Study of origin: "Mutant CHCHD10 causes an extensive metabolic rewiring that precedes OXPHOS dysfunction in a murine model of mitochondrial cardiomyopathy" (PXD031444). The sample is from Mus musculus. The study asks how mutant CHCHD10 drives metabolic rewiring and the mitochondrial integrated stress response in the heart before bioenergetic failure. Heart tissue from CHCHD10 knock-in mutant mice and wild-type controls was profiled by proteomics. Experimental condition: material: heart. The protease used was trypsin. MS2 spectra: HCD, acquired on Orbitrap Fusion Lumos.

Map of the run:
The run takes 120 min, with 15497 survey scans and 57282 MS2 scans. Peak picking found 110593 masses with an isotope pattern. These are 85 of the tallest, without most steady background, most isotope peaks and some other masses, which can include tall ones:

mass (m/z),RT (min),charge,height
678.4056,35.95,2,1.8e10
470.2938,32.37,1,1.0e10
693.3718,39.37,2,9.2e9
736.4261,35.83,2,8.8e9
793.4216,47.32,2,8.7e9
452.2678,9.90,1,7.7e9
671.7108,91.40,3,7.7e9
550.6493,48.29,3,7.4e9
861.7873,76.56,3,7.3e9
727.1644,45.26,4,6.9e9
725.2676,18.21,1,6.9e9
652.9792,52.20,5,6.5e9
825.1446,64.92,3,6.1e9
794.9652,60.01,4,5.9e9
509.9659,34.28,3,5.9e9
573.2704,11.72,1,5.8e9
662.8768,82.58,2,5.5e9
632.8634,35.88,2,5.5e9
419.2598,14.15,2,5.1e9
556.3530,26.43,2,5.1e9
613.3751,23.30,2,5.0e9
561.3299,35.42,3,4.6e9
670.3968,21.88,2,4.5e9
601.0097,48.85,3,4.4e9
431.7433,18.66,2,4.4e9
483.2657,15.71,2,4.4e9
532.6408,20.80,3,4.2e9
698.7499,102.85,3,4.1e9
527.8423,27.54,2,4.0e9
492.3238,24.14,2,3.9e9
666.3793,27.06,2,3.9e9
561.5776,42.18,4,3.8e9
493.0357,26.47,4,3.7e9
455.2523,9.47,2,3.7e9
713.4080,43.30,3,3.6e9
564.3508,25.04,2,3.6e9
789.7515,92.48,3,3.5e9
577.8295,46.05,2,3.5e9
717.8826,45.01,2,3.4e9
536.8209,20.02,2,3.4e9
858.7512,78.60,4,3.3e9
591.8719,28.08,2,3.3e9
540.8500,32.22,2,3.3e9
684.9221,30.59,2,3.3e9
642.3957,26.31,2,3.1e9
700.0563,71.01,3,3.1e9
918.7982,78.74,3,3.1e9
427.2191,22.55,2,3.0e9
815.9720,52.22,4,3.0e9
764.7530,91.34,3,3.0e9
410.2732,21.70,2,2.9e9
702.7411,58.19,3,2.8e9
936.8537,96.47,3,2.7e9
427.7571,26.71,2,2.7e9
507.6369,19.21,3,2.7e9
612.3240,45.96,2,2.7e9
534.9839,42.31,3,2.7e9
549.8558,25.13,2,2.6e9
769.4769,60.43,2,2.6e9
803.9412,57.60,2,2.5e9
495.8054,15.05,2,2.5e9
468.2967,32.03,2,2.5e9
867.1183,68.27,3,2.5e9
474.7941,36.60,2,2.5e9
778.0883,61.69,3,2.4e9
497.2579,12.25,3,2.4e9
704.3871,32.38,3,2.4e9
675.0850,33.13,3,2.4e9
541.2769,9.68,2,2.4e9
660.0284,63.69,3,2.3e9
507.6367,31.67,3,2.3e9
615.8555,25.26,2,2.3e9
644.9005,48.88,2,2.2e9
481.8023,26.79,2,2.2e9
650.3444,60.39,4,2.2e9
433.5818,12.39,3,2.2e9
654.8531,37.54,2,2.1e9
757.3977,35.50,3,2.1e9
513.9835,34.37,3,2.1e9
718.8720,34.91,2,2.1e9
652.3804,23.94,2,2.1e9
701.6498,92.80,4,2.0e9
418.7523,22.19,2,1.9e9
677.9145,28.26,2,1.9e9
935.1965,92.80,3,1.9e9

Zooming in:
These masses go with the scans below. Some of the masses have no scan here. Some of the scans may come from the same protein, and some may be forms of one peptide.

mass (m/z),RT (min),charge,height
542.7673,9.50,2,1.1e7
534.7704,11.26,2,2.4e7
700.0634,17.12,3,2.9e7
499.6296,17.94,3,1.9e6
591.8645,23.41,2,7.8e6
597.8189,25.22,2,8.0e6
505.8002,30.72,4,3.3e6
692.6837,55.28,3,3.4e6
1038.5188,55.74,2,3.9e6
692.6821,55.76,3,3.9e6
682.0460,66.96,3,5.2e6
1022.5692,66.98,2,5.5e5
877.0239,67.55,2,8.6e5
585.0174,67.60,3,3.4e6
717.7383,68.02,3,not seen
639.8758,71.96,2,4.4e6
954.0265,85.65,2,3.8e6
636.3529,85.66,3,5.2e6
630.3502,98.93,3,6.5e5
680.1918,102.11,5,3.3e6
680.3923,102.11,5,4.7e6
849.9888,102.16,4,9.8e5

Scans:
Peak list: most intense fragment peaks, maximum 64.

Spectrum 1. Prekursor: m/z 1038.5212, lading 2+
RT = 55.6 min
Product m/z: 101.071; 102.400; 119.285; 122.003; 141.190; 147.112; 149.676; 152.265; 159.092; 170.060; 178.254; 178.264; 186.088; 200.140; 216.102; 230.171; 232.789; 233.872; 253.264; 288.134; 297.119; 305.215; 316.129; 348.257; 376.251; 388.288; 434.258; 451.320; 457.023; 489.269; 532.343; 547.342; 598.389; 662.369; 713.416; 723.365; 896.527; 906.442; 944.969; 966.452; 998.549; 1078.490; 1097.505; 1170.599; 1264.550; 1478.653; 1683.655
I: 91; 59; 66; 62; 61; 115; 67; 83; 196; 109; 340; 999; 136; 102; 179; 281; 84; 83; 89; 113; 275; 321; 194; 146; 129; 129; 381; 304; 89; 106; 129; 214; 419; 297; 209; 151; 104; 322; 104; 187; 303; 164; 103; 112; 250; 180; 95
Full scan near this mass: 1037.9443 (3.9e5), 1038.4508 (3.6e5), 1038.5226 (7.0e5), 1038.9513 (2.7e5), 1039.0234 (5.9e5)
Identified fragments: tag ion 305.215; b1 434.258; y1 451.320; b2 547.342; y2 598.389; b3 662.369; y3 713.416; b5 906.442; y6 998.549; b7 1078.490; y8 1170.599; b9 1264.550; b11 1478.653
Assignment: (+304.21)-ELDEN(+0.98)GDGEVDFK(+304.21)
Reliability: almost certain, 98%

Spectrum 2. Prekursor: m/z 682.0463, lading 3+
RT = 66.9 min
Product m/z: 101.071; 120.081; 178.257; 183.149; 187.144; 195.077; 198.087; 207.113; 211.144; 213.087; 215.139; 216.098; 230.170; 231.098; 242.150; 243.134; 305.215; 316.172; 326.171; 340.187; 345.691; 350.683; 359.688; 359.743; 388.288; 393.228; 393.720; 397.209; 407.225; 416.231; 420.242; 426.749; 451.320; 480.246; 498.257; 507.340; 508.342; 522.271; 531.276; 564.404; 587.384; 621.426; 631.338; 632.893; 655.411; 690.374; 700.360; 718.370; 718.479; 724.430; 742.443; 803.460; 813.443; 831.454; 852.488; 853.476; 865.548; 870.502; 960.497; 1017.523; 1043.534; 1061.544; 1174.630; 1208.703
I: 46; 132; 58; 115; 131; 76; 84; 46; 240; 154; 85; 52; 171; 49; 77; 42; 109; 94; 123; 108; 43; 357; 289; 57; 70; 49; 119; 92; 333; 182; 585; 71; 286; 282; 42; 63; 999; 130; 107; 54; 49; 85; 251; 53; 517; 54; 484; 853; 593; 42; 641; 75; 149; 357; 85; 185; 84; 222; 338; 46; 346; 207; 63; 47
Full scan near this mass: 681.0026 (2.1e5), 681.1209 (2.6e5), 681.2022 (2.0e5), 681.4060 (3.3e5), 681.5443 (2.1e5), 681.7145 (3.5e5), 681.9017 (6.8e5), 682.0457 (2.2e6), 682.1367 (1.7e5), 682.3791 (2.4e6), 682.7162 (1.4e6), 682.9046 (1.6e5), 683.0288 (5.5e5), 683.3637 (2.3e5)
Identified fragments: immonium Q 101.071; immonium F 120.081; int. TL-28 187.144; int. QS-18 198.087; int. ET-18 213.087; int. TL 215.139; int. QS 216.098; int. ET 231.098; int. LQ 242.150; int. IE 243.134; tag ion 305.215; b1 420.242; y5-18^2 426.749; y1 451.320; y2 508.342; b3 631.338; y3 655.411; a4 690.374; b4-18 700.360; b4 718.370; y4-18 724.430; y4 742.443; a5 803.460; b5-18 813.443; b5 831.454; y5-18 852.488; y5-17 853.476; y5 870.502; b6 960.497; b7-18 1043.534; b7 1061.544; b8 1174.630
Assignment: (+304.21)-DPNSIETLQSFGK(+304.21)
Reliability: almost certain, 99%

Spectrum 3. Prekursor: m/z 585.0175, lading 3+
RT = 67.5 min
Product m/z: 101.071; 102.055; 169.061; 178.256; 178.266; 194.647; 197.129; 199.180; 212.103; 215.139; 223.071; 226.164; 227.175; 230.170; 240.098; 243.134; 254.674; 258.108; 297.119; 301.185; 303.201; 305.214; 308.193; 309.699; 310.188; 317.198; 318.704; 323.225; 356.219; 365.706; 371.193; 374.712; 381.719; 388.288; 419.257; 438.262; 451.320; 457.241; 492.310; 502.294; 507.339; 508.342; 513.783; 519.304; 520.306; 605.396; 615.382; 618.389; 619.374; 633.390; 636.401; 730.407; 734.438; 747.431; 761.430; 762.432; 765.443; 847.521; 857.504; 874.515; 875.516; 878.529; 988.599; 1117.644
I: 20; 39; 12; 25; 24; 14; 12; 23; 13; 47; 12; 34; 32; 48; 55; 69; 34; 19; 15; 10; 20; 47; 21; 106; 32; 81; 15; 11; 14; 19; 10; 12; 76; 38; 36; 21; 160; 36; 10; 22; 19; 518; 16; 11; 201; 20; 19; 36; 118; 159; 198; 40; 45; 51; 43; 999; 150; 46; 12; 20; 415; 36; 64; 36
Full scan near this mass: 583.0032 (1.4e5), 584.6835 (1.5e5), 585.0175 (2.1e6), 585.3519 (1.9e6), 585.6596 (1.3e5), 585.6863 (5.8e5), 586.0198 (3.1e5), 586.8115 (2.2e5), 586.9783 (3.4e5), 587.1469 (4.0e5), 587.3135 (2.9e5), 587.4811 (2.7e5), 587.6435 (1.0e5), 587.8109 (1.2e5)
Identified fragments: immonium Q 101.071; immonium E 102.055; int. TL-18 197.129; int. IL-28 199.180; int. TL 215.139; y1^2 226.164; int. IL 227.175; int. EQ-18 240.098; int. LE 243.134; y2^2 254.674; int. EQ 258.108; tag ion 305.214; y3-17^2 310.188; y3^2 318.704; int. LEI 356.219; int. LEQ 371.193; y4-17^2 374.712; b1 419.257; y1 451.320; a2 492.310; b2-18 502.294; y2 508.342; b2 520.306; a3 605.396; b3-18 615.382; y3-18 618.389; y3-17 619.374; b3 633.390; y3 636.401; a4 734.438; y4-18 747.431; b4 762.432; y4 765.443; a5 847.521; b5-18 857.504; b5 875.516; y5 878.529; b6 988.599; b7 1117.644
Assignment: (+304.21)-NTLEILEQGK(+304.21)
Reliability: almost certain, 99%

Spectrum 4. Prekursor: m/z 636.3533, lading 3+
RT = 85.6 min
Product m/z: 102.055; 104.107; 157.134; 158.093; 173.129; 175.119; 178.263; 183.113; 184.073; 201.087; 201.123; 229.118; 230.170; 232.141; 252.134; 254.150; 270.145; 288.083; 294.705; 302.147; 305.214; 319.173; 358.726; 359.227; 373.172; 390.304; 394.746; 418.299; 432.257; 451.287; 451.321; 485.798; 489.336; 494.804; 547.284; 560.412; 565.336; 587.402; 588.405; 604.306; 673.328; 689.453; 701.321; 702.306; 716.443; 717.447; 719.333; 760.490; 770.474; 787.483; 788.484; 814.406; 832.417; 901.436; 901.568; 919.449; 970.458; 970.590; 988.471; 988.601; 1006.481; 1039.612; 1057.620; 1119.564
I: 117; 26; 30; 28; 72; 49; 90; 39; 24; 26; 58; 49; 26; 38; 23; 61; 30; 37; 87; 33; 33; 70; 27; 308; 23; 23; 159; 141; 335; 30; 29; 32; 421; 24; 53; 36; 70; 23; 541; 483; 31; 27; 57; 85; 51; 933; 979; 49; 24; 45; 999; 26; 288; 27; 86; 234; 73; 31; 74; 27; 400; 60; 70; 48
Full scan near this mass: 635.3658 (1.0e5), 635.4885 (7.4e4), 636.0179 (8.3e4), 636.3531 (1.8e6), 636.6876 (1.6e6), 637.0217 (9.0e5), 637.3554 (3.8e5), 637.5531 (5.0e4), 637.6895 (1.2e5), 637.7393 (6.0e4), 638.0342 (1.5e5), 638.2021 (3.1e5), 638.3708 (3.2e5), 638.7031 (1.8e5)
Identified fragments: immonium E 102.055; y1-17 158.093; int. LS-28 173.129; y1 175.119; int. LS-18 183.113; int. EA 201.087; int. LS 201.123; int. VE 229.118; y2 232.141; int. DGD 288.083; y3-17 302.147; tag ion 305.214; y3 319.173; int. SLDG 373.172; a1 390.304; b1 418.299; y4 432.257; b2 489.336; y5 547.284; a3 560.412; b3 588.405; y6 604.306; a4 689.453; y7-18 701.321; y7-17 702.306; b4 717.447; y7 719.333; a5 760.490; b5-18 770.474; b5 788.484; y8-18 814.406; y8 832.417; y9-18 901.436; b6 901.568; y9 919.449; b7-18 970.590; y10-18 988.471; b7 988.601; y10 1006.481; b8-18 1057.620; y11 1119.564
Assignment: (+304.21)-LAVEALSSLDGDLSGR
Reliability: almost certain, 99%

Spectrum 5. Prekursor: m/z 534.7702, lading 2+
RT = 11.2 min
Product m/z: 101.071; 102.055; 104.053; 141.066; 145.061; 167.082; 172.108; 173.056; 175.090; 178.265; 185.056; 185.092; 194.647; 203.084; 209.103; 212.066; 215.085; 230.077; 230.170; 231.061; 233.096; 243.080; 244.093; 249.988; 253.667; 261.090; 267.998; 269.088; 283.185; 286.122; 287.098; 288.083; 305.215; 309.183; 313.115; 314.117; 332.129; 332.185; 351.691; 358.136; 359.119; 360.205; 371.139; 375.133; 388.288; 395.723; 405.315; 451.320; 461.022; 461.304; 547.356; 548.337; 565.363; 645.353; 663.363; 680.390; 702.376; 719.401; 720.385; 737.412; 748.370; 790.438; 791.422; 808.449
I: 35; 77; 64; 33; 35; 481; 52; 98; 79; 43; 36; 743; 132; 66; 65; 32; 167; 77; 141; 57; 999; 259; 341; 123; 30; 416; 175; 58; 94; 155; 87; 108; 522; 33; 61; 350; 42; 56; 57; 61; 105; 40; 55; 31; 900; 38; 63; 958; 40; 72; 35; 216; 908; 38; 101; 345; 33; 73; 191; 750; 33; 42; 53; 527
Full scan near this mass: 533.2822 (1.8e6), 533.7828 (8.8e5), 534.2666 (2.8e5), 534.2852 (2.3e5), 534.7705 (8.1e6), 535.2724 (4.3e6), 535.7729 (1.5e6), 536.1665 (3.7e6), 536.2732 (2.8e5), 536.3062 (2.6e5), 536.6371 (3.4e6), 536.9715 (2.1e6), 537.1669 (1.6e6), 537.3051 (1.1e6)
Identified fragments: immonium M 104.053; int. DG-28 145.061; int. DG 173.056; int. DGG 230.077; a2 233.096; b2-18 243.080; int. ADG 244.093; b2 261.090; int. DGGG 287.098; tag ion 305.215; b3-18 314.117; b3 332.129; y5-18^2 360.205; y6-18^2 395.723; y1 451.320; y3-18 547.356; y3-17 548.337; y3 565.363; y5-18 719.401; y5-17 720.385; y5 737.412; y6-18 790.438; y6-17 791.422; y6 808.449
Assignment: (+42.01)-MSADGGGK(+304.21)
Reliability: more likely than not, 70%

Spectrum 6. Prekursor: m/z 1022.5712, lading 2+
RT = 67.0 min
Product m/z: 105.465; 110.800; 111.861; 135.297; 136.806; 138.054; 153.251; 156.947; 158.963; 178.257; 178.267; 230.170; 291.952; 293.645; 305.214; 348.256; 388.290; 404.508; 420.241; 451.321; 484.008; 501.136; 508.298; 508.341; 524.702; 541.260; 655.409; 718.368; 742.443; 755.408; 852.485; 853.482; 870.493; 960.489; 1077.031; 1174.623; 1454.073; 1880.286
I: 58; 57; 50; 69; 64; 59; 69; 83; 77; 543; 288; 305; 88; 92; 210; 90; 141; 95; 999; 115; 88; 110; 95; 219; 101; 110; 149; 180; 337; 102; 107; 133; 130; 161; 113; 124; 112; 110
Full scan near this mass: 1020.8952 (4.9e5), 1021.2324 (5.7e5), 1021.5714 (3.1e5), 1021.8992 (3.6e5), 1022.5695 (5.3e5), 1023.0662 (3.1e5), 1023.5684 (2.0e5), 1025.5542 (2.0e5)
The same neutral mass as scan 2, at another charge and at about the same time. Shared peaks include scan 2's b4, b6, b8, y1, y2, y3, y4 and y5.
Identified fragments: tag ion 305.214; b1 420.241; y1 451.321; y2 508.341; int. PNSIE 541.260; y3 655.409; b4 718.368; y4 742.443; y11-18^2 755.408; y5-18 852.485; y5-17 853.482; y5 870.493; b6 960.489; b8 1174.623
Assignment: (+304.21)-DPNSIETLQSFGK(+304.21)
Reliability: almost certain, 99%

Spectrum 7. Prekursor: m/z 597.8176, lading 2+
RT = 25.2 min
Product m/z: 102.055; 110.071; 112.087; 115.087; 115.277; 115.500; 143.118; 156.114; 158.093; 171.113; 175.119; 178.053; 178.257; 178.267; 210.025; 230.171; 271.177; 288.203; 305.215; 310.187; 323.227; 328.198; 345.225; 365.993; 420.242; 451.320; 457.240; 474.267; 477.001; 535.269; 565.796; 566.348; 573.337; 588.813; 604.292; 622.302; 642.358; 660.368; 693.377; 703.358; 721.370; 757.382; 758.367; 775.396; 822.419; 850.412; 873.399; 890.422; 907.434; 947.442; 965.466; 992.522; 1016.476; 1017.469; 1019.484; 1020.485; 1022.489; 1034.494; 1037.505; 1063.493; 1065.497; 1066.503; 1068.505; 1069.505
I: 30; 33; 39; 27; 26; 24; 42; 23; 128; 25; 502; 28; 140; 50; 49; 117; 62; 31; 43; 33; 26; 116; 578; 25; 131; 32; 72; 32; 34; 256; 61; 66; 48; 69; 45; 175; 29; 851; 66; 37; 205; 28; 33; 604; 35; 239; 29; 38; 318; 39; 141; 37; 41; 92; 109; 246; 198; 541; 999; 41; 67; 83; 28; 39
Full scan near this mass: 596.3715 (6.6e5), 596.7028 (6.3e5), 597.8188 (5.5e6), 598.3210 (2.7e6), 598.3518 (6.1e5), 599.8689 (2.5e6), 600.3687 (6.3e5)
Identified fragments: immonium E 102.055; immonium R-17 112.087; int. GL-28 143.118; y1-17 158.093; int. GL 171.113; y1 175.119; y2-17 271.177; y2 288.203; tag ion 305.215; y3-17 328.198; y3 345.225; b1 420.242; y4-17 457.240; y4 474.267; b2 535.269; y5 573.337; p-18^2 588.813; b3-18 604.292; b3 622.302; y6-18 642.358; y6 660.368; a4 693.377; b4-18 703.358; b4 721.370; y7-18 757.382; y7-17 758.367; y7 775.396; a5 822.419; b5 850.412; b6 907.434
Assignment: (+304.21)-DDSVEGLR
Reliability: almost certain, 99%

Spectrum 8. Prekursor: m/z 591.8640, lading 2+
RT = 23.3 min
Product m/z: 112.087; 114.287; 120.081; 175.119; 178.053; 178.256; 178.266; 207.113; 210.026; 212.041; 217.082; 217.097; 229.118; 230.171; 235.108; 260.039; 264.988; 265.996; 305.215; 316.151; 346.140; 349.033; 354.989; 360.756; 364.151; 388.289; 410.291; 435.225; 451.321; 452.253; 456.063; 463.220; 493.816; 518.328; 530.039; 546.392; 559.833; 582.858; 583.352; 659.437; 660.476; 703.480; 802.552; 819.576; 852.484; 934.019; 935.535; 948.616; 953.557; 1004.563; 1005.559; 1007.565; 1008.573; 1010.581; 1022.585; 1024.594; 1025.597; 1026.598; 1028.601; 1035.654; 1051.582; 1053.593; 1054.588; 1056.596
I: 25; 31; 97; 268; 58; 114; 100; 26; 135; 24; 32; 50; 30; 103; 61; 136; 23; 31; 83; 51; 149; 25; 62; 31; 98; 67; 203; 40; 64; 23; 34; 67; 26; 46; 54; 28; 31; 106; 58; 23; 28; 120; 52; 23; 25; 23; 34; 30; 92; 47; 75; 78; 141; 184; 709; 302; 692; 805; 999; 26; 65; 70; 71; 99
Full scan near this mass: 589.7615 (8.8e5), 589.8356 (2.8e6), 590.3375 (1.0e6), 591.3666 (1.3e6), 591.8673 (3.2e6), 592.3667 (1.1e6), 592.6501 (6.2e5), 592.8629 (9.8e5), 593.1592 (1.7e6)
Identified fragments: immonium R-17 112.087; immonium F 120.081; y1 175.119; a2 207.113; b2-18 217.097; b2 235.108; tag ion 305.215; b3-18 346.140; b3 364.151; y4^2 410.291; a4 435.225; b4 463.220; y6^2 518.328; p-18^2 582.858; p-17^2 583.352; y3-17 703.480; y4-17 802.552; y4 819.576; y5 948.616; y6 1035.654
Assignment: FSEVLK(+304.21)R
Reliability: almost certain, 98%

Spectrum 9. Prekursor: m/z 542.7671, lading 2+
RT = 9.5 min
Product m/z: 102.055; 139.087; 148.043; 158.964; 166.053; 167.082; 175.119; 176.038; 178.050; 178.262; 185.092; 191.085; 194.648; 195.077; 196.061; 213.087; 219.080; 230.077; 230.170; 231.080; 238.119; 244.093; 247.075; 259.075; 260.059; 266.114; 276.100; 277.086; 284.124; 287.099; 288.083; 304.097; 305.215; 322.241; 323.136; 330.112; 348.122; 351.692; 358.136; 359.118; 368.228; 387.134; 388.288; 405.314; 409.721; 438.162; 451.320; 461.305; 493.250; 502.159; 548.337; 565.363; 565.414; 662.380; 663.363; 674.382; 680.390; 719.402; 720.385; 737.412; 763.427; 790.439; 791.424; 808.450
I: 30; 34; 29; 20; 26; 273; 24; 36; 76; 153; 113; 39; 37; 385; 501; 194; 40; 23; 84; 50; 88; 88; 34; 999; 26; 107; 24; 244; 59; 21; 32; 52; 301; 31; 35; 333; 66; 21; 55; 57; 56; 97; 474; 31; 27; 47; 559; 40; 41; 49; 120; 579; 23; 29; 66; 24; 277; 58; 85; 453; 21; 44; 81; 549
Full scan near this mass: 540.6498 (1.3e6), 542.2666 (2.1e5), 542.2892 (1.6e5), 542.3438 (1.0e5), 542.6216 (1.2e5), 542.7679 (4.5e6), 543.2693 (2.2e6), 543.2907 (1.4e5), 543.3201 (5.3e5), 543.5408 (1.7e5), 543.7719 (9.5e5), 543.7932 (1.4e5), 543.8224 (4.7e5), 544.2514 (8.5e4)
Identified fragments: b2-64 213.087; int. DGG 230.077; int. ADG 244.093; b2-18 259.075; b2 277.086; b3-64 284.124; int. DGGG 287.099; tag ion 305.215; b3-18 330.112; b3 348.122; y1 451.320; b5-18 502.159; y3-17 548.337; y3 565.363; y5-18 719.402; y5-17 720.385; y5 737.412; y6-18 790.439; y6-17 791.424; y6 808.450
Assignment: (+42.01)-M(+15.99)SADGGGK(+304.21)
Reliability: more likely than not, 75%

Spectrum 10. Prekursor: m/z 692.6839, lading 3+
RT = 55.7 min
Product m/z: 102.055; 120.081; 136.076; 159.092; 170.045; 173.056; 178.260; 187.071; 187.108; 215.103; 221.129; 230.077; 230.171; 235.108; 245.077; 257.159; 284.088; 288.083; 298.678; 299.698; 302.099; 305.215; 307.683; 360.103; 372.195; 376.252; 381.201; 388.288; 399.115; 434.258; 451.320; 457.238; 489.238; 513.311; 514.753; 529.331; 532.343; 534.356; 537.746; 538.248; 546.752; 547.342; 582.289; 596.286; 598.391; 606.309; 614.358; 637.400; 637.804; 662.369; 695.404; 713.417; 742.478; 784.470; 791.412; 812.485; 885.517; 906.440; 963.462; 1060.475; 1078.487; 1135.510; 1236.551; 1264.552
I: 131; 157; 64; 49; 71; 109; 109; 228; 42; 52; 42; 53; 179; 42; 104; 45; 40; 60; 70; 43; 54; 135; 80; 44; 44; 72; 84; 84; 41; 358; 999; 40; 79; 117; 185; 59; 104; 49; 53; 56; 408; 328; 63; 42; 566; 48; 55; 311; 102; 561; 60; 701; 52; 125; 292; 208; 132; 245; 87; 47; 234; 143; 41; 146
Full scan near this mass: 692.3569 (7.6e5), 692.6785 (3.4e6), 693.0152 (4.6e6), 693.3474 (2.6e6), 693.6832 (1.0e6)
The same neutral mass as scan 1, at another charge and at about the same time. Shared peaks include scan 1's b2, b3, b5, b7, b9, y1, y2 and y3.
Identified fragments: immonium E 102.055; immonium F 120.081; int. N(+0.98)G 173.056; int. GE 187.071; int. VD-28 187.108; int. VD 215.103; int. GDG 230.077; int. DE 245.077; int. EN(+0.98)G-18 284.088; int. N(+0.98)GD 288.083; y2^2 299.698; int. EN(+0.98)G 302.099; tag ion 305.215; int. DEN(+0.98) 360.103; b1 434.258; y1 451.320; b2-18 529.331; b2 547.342; y2 598.391; b3 662.369; y3-18 695.404; y3 713.417; b4 791.412; y4 812.485; b5 906.440; b6 963.462; b7-18 1060.475; b7 1078.487; b8 1135.510; a9 1236.551; b9 1264.552
Assignment: (+304.21)-ELDEN(+0.98)GDGEVDFK(+304.21)
Reliability: almost certain, 99%

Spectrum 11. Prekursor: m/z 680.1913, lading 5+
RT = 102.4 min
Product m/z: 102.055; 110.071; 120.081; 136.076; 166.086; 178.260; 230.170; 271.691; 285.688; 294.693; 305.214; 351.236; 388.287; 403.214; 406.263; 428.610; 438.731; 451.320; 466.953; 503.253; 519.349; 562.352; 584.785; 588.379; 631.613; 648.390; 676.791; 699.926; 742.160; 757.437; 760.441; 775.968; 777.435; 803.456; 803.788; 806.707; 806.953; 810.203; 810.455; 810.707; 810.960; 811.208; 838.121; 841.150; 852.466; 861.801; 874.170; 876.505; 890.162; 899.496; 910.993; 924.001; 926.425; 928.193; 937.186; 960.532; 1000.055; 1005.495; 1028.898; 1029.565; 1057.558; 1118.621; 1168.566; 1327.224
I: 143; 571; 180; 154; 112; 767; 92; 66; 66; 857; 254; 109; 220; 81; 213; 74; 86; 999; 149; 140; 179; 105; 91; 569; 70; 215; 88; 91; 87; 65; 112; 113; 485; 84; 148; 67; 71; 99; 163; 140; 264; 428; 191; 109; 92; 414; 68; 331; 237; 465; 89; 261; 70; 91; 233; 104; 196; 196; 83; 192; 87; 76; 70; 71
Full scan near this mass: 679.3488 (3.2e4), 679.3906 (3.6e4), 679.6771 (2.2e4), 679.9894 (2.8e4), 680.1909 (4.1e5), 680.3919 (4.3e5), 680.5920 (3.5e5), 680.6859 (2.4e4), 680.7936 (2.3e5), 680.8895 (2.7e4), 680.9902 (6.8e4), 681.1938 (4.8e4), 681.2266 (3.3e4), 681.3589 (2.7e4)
Identified fragments: immonium E 102.055; immonium H 110.071; immonium F 120.081; y2^2 294.693; tag ion 305.214; y3^2 351.236; b1 406.263; y8^3 428.610; y1 451.320; y9^3 466.953; b2 519.349; int. EK(+304.21) 562.352; y2 588.379; b3 648.390; p-17^5 676.791; y9^2 699.926; y10^2 757.437; y14^3 760.441; b8^2 775.968; b4 777.435; y15^3 803.456; y15^3+i 803.788; b16^3 838.121; y16^3 841.150; b17^3 861.801; y17^3 874.170; b5 876.505; b18^3 899.496; y13^2 924.001; b19^3 937.186; b12^2 1000.055; b13^2 1057.558; b7 1118.621
Assignment: (+304.21)-TIEEVIEK(+304.21)GFEDDRIEALLHK(+304.21)
Reliability: almost certain, 99%

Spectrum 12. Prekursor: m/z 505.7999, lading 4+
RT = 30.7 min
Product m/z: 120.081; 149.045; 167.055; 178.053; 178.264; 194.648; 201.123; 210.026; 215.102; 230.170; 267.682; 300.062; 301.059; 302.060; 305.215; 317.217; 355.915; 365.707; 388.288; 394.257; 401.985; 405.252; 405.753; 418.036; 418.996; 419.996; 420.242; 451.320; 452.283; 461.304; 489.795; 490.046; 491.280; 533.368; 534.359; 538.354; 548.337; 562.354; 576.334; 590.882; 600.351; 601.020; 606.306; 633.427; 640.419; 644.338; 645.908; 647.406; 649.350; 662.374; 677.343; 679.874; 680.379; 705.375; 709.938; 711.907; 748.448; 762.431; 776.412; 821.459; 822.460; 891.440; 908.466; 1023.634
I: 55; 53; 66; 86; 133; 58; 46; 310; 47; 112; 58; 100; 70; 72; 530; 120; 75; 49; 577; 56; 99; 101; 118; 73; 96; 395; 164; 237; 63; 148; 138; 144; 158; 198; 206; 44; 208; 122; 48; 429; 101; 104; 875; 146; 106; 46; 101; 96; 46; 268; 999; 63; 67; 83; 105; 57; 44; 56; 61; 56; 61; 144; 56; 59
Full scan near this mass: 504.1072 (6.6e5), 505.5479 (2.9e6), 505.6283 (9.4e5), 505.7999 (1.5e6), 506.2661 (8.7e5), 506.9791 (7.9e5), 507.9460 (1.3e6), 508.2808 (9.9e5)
Identified fragments: tag ion 305.215; b1 420.242; y1 451.320; p-64^4 489.795; p-64^4+i 490.046; b2 491.280; y2-64 534.359; b3 606.306; y3-64 633.427; int. VDK(+304.21) 647.406; a4 649.350; b7^2 662.374; b4 677.343; b8^2 711.907; b5 776.412; b6 891.440
Assignment: (+304.21)-DADAVDK(+304.21)VM(+15.99)K(+304.21)
Reliability: highly likely, 90%

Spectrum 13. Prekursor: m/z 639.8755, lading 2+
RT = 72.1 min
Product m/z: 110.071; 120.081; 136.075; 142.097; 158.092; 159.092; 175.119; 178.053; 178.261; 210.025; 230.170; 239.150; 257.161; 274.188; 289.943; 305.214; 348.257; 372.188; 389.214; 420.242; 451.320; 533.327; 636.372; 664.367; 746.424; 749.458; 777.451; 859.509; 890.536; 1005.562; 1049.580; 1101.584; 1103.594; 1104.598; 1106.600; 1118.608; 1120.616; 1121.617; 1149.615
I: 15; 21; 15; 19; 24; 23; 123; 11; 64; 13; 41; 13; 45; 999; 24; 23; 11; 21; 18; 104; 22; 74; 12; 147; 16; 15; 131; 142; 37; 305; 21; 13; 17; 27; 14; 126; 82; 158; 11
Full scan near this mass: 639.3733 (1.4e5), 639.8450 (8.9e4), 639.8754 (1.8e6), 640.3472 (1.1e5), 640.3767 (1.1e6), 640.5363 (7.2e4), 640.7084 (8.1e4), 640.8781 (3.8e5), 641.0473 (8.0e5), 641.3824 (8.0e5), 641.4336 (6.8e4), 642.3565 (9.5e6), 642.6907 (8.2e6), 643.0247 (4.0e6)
Identified fragments: y1-17 158.092; y1 175.119; y2-17 257.161; y2 274.188; tag ion 305.214; y3-17 372.188; y3 389.214; b1 420.242; b2 533.327; a3 636.372; b3 664.367; y6 746.424; a4 749.458; b4 777.451; y7 859.509; b5 890.536; b6 1005.562
Assignment: (+304.21)-DIMLIDVR
Reliability: almost certain, 99%

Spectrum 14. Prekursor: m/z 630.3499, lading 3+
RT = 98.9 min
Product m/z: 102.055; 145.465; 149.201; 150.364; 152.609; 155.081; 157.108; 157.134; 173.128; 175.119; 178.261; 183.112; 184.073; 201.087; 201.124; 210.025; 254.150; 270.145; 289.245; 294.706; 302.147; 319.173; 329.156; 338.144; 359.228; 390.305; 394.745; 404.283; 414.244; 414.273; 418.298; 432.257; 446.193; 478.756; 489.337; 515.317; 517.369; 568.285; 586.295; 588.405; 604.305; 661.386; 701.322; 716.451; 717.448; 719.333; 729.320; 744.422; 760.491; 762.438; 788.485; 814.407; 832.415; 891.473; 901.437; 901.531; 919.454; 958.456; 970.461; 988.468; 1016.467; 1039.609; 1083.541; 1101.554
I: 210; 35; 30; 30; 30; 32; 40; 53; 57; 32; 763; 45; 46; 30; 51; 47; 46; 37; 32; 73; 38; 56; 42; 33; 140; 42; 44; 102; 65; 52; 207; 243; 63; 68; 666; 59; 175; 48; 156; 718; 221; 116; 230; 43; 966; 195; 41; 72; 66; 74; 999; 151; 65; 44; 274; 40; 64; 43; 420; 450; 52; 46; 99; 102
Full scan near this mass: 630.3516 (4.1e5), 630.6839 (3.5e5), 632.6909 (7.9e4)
Identified fragments: -
Assignment: unassigned

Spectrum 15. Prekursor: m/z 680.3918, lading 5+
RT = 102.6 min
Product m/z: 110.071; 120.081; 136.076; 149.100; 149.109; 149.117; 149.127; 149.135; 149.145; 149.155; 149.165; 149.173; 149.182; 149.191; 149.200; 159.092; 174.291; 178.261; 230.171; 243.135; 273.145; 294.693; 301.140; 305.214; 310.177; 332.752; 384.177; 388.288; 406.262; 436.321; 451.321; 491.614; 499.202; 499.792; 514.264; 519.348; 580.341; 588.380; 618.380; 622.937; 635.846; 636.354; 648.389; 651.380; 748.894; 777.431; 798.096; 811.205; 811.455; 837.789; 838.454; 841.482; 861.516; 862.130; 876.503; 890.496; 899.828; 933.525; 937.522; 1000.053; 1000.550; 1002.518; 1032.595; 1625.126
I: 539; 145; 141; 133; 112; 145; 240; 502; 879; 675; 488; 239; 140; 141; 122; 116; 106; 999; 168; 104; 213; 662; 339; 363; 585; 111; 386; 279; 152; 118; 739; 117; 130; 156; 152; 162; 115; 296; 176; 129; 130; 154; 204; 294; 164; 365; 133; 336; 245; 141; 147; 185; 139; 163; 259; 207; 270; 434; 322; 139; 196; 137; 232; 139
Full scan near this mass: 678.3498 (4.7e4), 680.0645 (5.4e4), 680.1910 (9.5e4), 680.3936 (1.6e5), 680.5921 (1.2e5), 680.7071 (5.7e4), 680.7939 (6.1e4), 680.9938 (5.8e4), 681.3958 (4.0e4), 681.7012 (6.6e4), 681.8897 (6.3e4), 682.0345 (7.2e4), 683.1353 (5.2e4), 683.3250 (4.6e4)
Identified fragments: immonium H 110.071; immonium F 120.081; y2^2 294.693; tag ion 305.214; b1 406.262; y1 451.321; int. DRIE 514.264; b2 519.348; y2 588.380; b3 648.389; b4 777.431; b5 876.503; b11-18^2 933.525; b12^2 1000.053; b12^2+i 1000.550
Assignment: (+304.21)-TIEEVIEK(+304.21)GFEDDRIEALLHK(+304.21) with an M+1 precursor
Reliability: highly likely, 90%

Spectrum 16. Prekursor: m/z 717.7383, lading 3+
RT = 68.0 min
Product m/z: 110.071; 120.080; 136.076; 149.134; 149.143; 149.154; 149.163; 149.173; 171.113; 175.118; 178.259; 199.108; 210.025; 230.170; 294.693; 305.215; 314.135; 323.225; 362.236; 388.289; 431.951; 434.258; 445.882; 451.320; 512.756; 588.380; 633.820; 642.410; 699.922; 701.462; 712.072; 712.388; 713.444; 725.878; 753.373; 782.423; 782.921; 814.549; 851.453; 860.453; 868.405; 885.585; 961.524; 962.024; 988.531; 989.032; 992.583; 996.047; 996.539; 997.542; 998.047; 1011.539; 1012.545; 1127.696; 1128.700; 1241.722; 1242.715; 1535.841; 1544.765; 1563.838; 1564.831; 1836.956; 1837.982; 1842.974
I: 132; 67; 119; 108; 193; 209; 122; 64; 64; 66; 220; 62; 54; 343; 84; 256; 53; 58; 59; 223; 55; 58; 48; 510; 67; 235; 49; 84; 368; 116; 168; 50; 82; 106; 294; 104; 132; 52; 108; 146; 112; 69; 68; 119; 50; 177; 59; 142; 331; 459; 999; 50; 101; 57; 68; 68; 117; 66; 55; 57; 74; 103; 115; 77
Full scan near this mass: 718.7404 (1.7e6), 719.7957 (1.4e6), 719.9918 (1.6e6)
Against scan 11, the neutral mass is about 1245.73 Da lighter. The peaks in common include scan 11's y1, y2, y2^2 and y9^2.
Identified fragments: immonium H 110.071; immonium F 120.080; y2^2 294.693; tag ion 305.215; b1 362.236; y1 451.320; b6^2 512.756; y2 588.380; b8^2 633.820; y8^2 642.410; y9^2 699.922; y3 701.462; p-17^3 712.072; b10^2 725.878; b4 753.373; b11^2 782.423; b11^2+i 782.921; y4 814.549; b5 868.405; y5 885.585; y7 1127.696; y7+i 1128.700; a11 1535.841; b11 1563.838; b11+i 1564.831
Assignment: (+304.21)-GFEDDRIEALLHK(+304.21)
Reliability: almost certain, 99%

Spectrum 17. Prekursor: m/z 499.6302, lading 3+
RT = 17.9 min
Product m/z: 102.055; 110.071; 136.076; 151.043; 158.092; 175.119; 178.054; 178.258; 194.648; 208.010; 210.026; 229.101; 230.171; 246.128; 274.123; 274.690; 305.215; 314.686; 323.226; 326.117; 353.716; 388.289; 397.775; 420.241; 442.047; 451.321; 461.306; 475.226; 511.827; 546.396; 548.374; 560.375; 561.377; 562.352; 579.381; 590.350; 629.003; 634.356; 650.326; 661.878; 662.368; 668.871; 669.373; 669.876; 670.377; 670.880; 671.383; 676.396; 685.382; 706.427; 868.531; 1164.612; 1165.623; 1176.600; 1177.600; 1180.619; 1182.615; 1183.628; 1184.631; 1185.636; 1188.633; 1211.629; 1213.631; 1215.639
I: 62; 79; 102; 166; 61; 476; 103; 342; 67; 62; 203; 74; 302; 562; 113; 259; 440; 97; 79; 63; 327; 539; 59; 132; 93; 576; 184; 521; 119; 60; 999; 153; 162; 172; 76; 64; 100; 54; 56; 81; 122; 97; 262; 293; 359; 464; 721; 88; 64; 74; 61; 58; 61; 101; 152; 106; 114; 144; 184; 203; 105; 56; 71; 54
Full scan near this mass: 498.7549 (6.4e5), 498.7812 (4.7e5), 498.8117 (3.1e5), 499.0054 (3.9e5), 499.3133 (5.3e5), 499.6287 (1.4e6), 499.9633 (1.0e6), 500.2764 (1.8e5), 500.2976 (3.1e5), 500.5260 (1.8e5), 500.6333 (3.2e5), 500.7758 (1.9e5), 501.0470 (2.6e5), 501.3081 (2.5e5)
Identified fragments: immonium E 102.055; a2 246.128; b2 274.123; y2^2 274.690; tag ion 305.215; b3^2 353.716; y1 451.321; y2 548.374; int. K(+304.21)EN 676.396; b3 706.427
Assignment: C(+57.02)LK(+304.21)ENPK(+304.21)
Reliability: more likely than not, 75%

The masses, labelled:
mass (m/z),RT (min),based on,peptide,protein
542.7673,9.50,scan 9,(+42.01)-M(+15.99)SADGGGK(+304.21) (uncertain),-
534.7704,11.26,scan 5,(+42.01)-MSADGGGK(+304.21) (uncertain),-
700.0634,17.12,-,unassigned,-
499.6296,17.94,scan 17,C(+57.02)LK(+304.21)ENPK(+304.21) (uncertain),"Pitrm1, if the peptide is right"
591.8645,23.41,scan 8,FSEVLK(+304.21)R,Ckb
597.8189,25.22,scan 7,(+304.21)-DDSVEGLR,Vps36
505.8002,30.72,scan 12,(+304.21)-DADAVDK(+304.21)VM(+15.99)K(+304.21),S100a1
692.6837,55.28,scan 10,(+304.21)-ELDEN(+0.98)GDGEVDFK(+304.21),S100a1
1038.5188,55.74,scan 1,(+304.21)-ELDEN(+0.98)GDGEVDFK(+304.21),S100a1
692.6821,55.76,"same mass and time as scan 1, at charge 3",(+304.21)-ELDEN(+0.98)GDGEVDFK(+304.21),S100a1
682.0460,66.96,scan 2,(+304.21)-DPNSIETLQSFGK(+304.21),Pitrm1
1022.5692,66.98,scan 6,(+304.21)-DPNSIETLQSFGK(+304.21),Pitrm1
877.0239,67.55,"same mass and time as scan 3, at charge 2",(+304.21)-NTLEILEQGK(+304.21),Tstd3
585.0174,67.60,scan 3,(+304.21)-NTLEILEQGK(+304.21),Tstd3
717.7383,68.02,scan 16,(+304.21)-GFEDDRIEALLHK(+304.21),Pitrm1
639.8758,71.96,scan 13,(+304.21)-DIMLIDVR,Tstd3
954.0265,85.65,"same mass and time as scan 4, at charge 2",(+304.21)-LAVEALSSLDGDLSGR,Ckb
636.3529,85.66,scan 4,(+304.21)-LAVEALSSLDGDLSGR,Ckb
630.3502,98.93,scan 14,unassigned,-
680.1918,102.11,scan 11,(+304.21)-TIEEVIEK(+304.21)GFEDDRIEALLHK(+304.21),Pitrm1
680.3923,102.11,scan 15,(+304.21)-TIEEVIEK(+304.21)GFEDDRIEALLHK(+304.21) with an M+1 precursor,Pitrm1
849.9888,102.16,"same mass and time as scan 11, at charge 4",(+304.21)-TIEEVIEK(+304.21)GFEDDRIEALLHK(+304.21),Pitrm1

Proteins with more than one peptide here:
- Scans 1, 10 and 12: 2 peptides of Protein S100-A1 (S100a1, P56565). These scans cover residues 51-73 of its 94 residues.
- Scans 2, 6, 11, 15 and 16: 3 peptides of Presequence protease, mitochondrial (Pitrm1, Q8K411). These scans cover residues 411-431 and 924-936 of its 1036 residues. Scan 17 may belong here too.
- Scans 3 and 13: 2 peptides of Thiosulfate sulfurtransferase/rhodanese-like domain-containing protein 3 (Tstd3, Q9D0B5). These scans cover residues 55-72 of its 157 residues.
- Scans 4 and 8: 2 peptides of Creatine kinase B-type (Ckb, Q04447). These scans cover residues 157-172 and 308-314 of its 381 residues.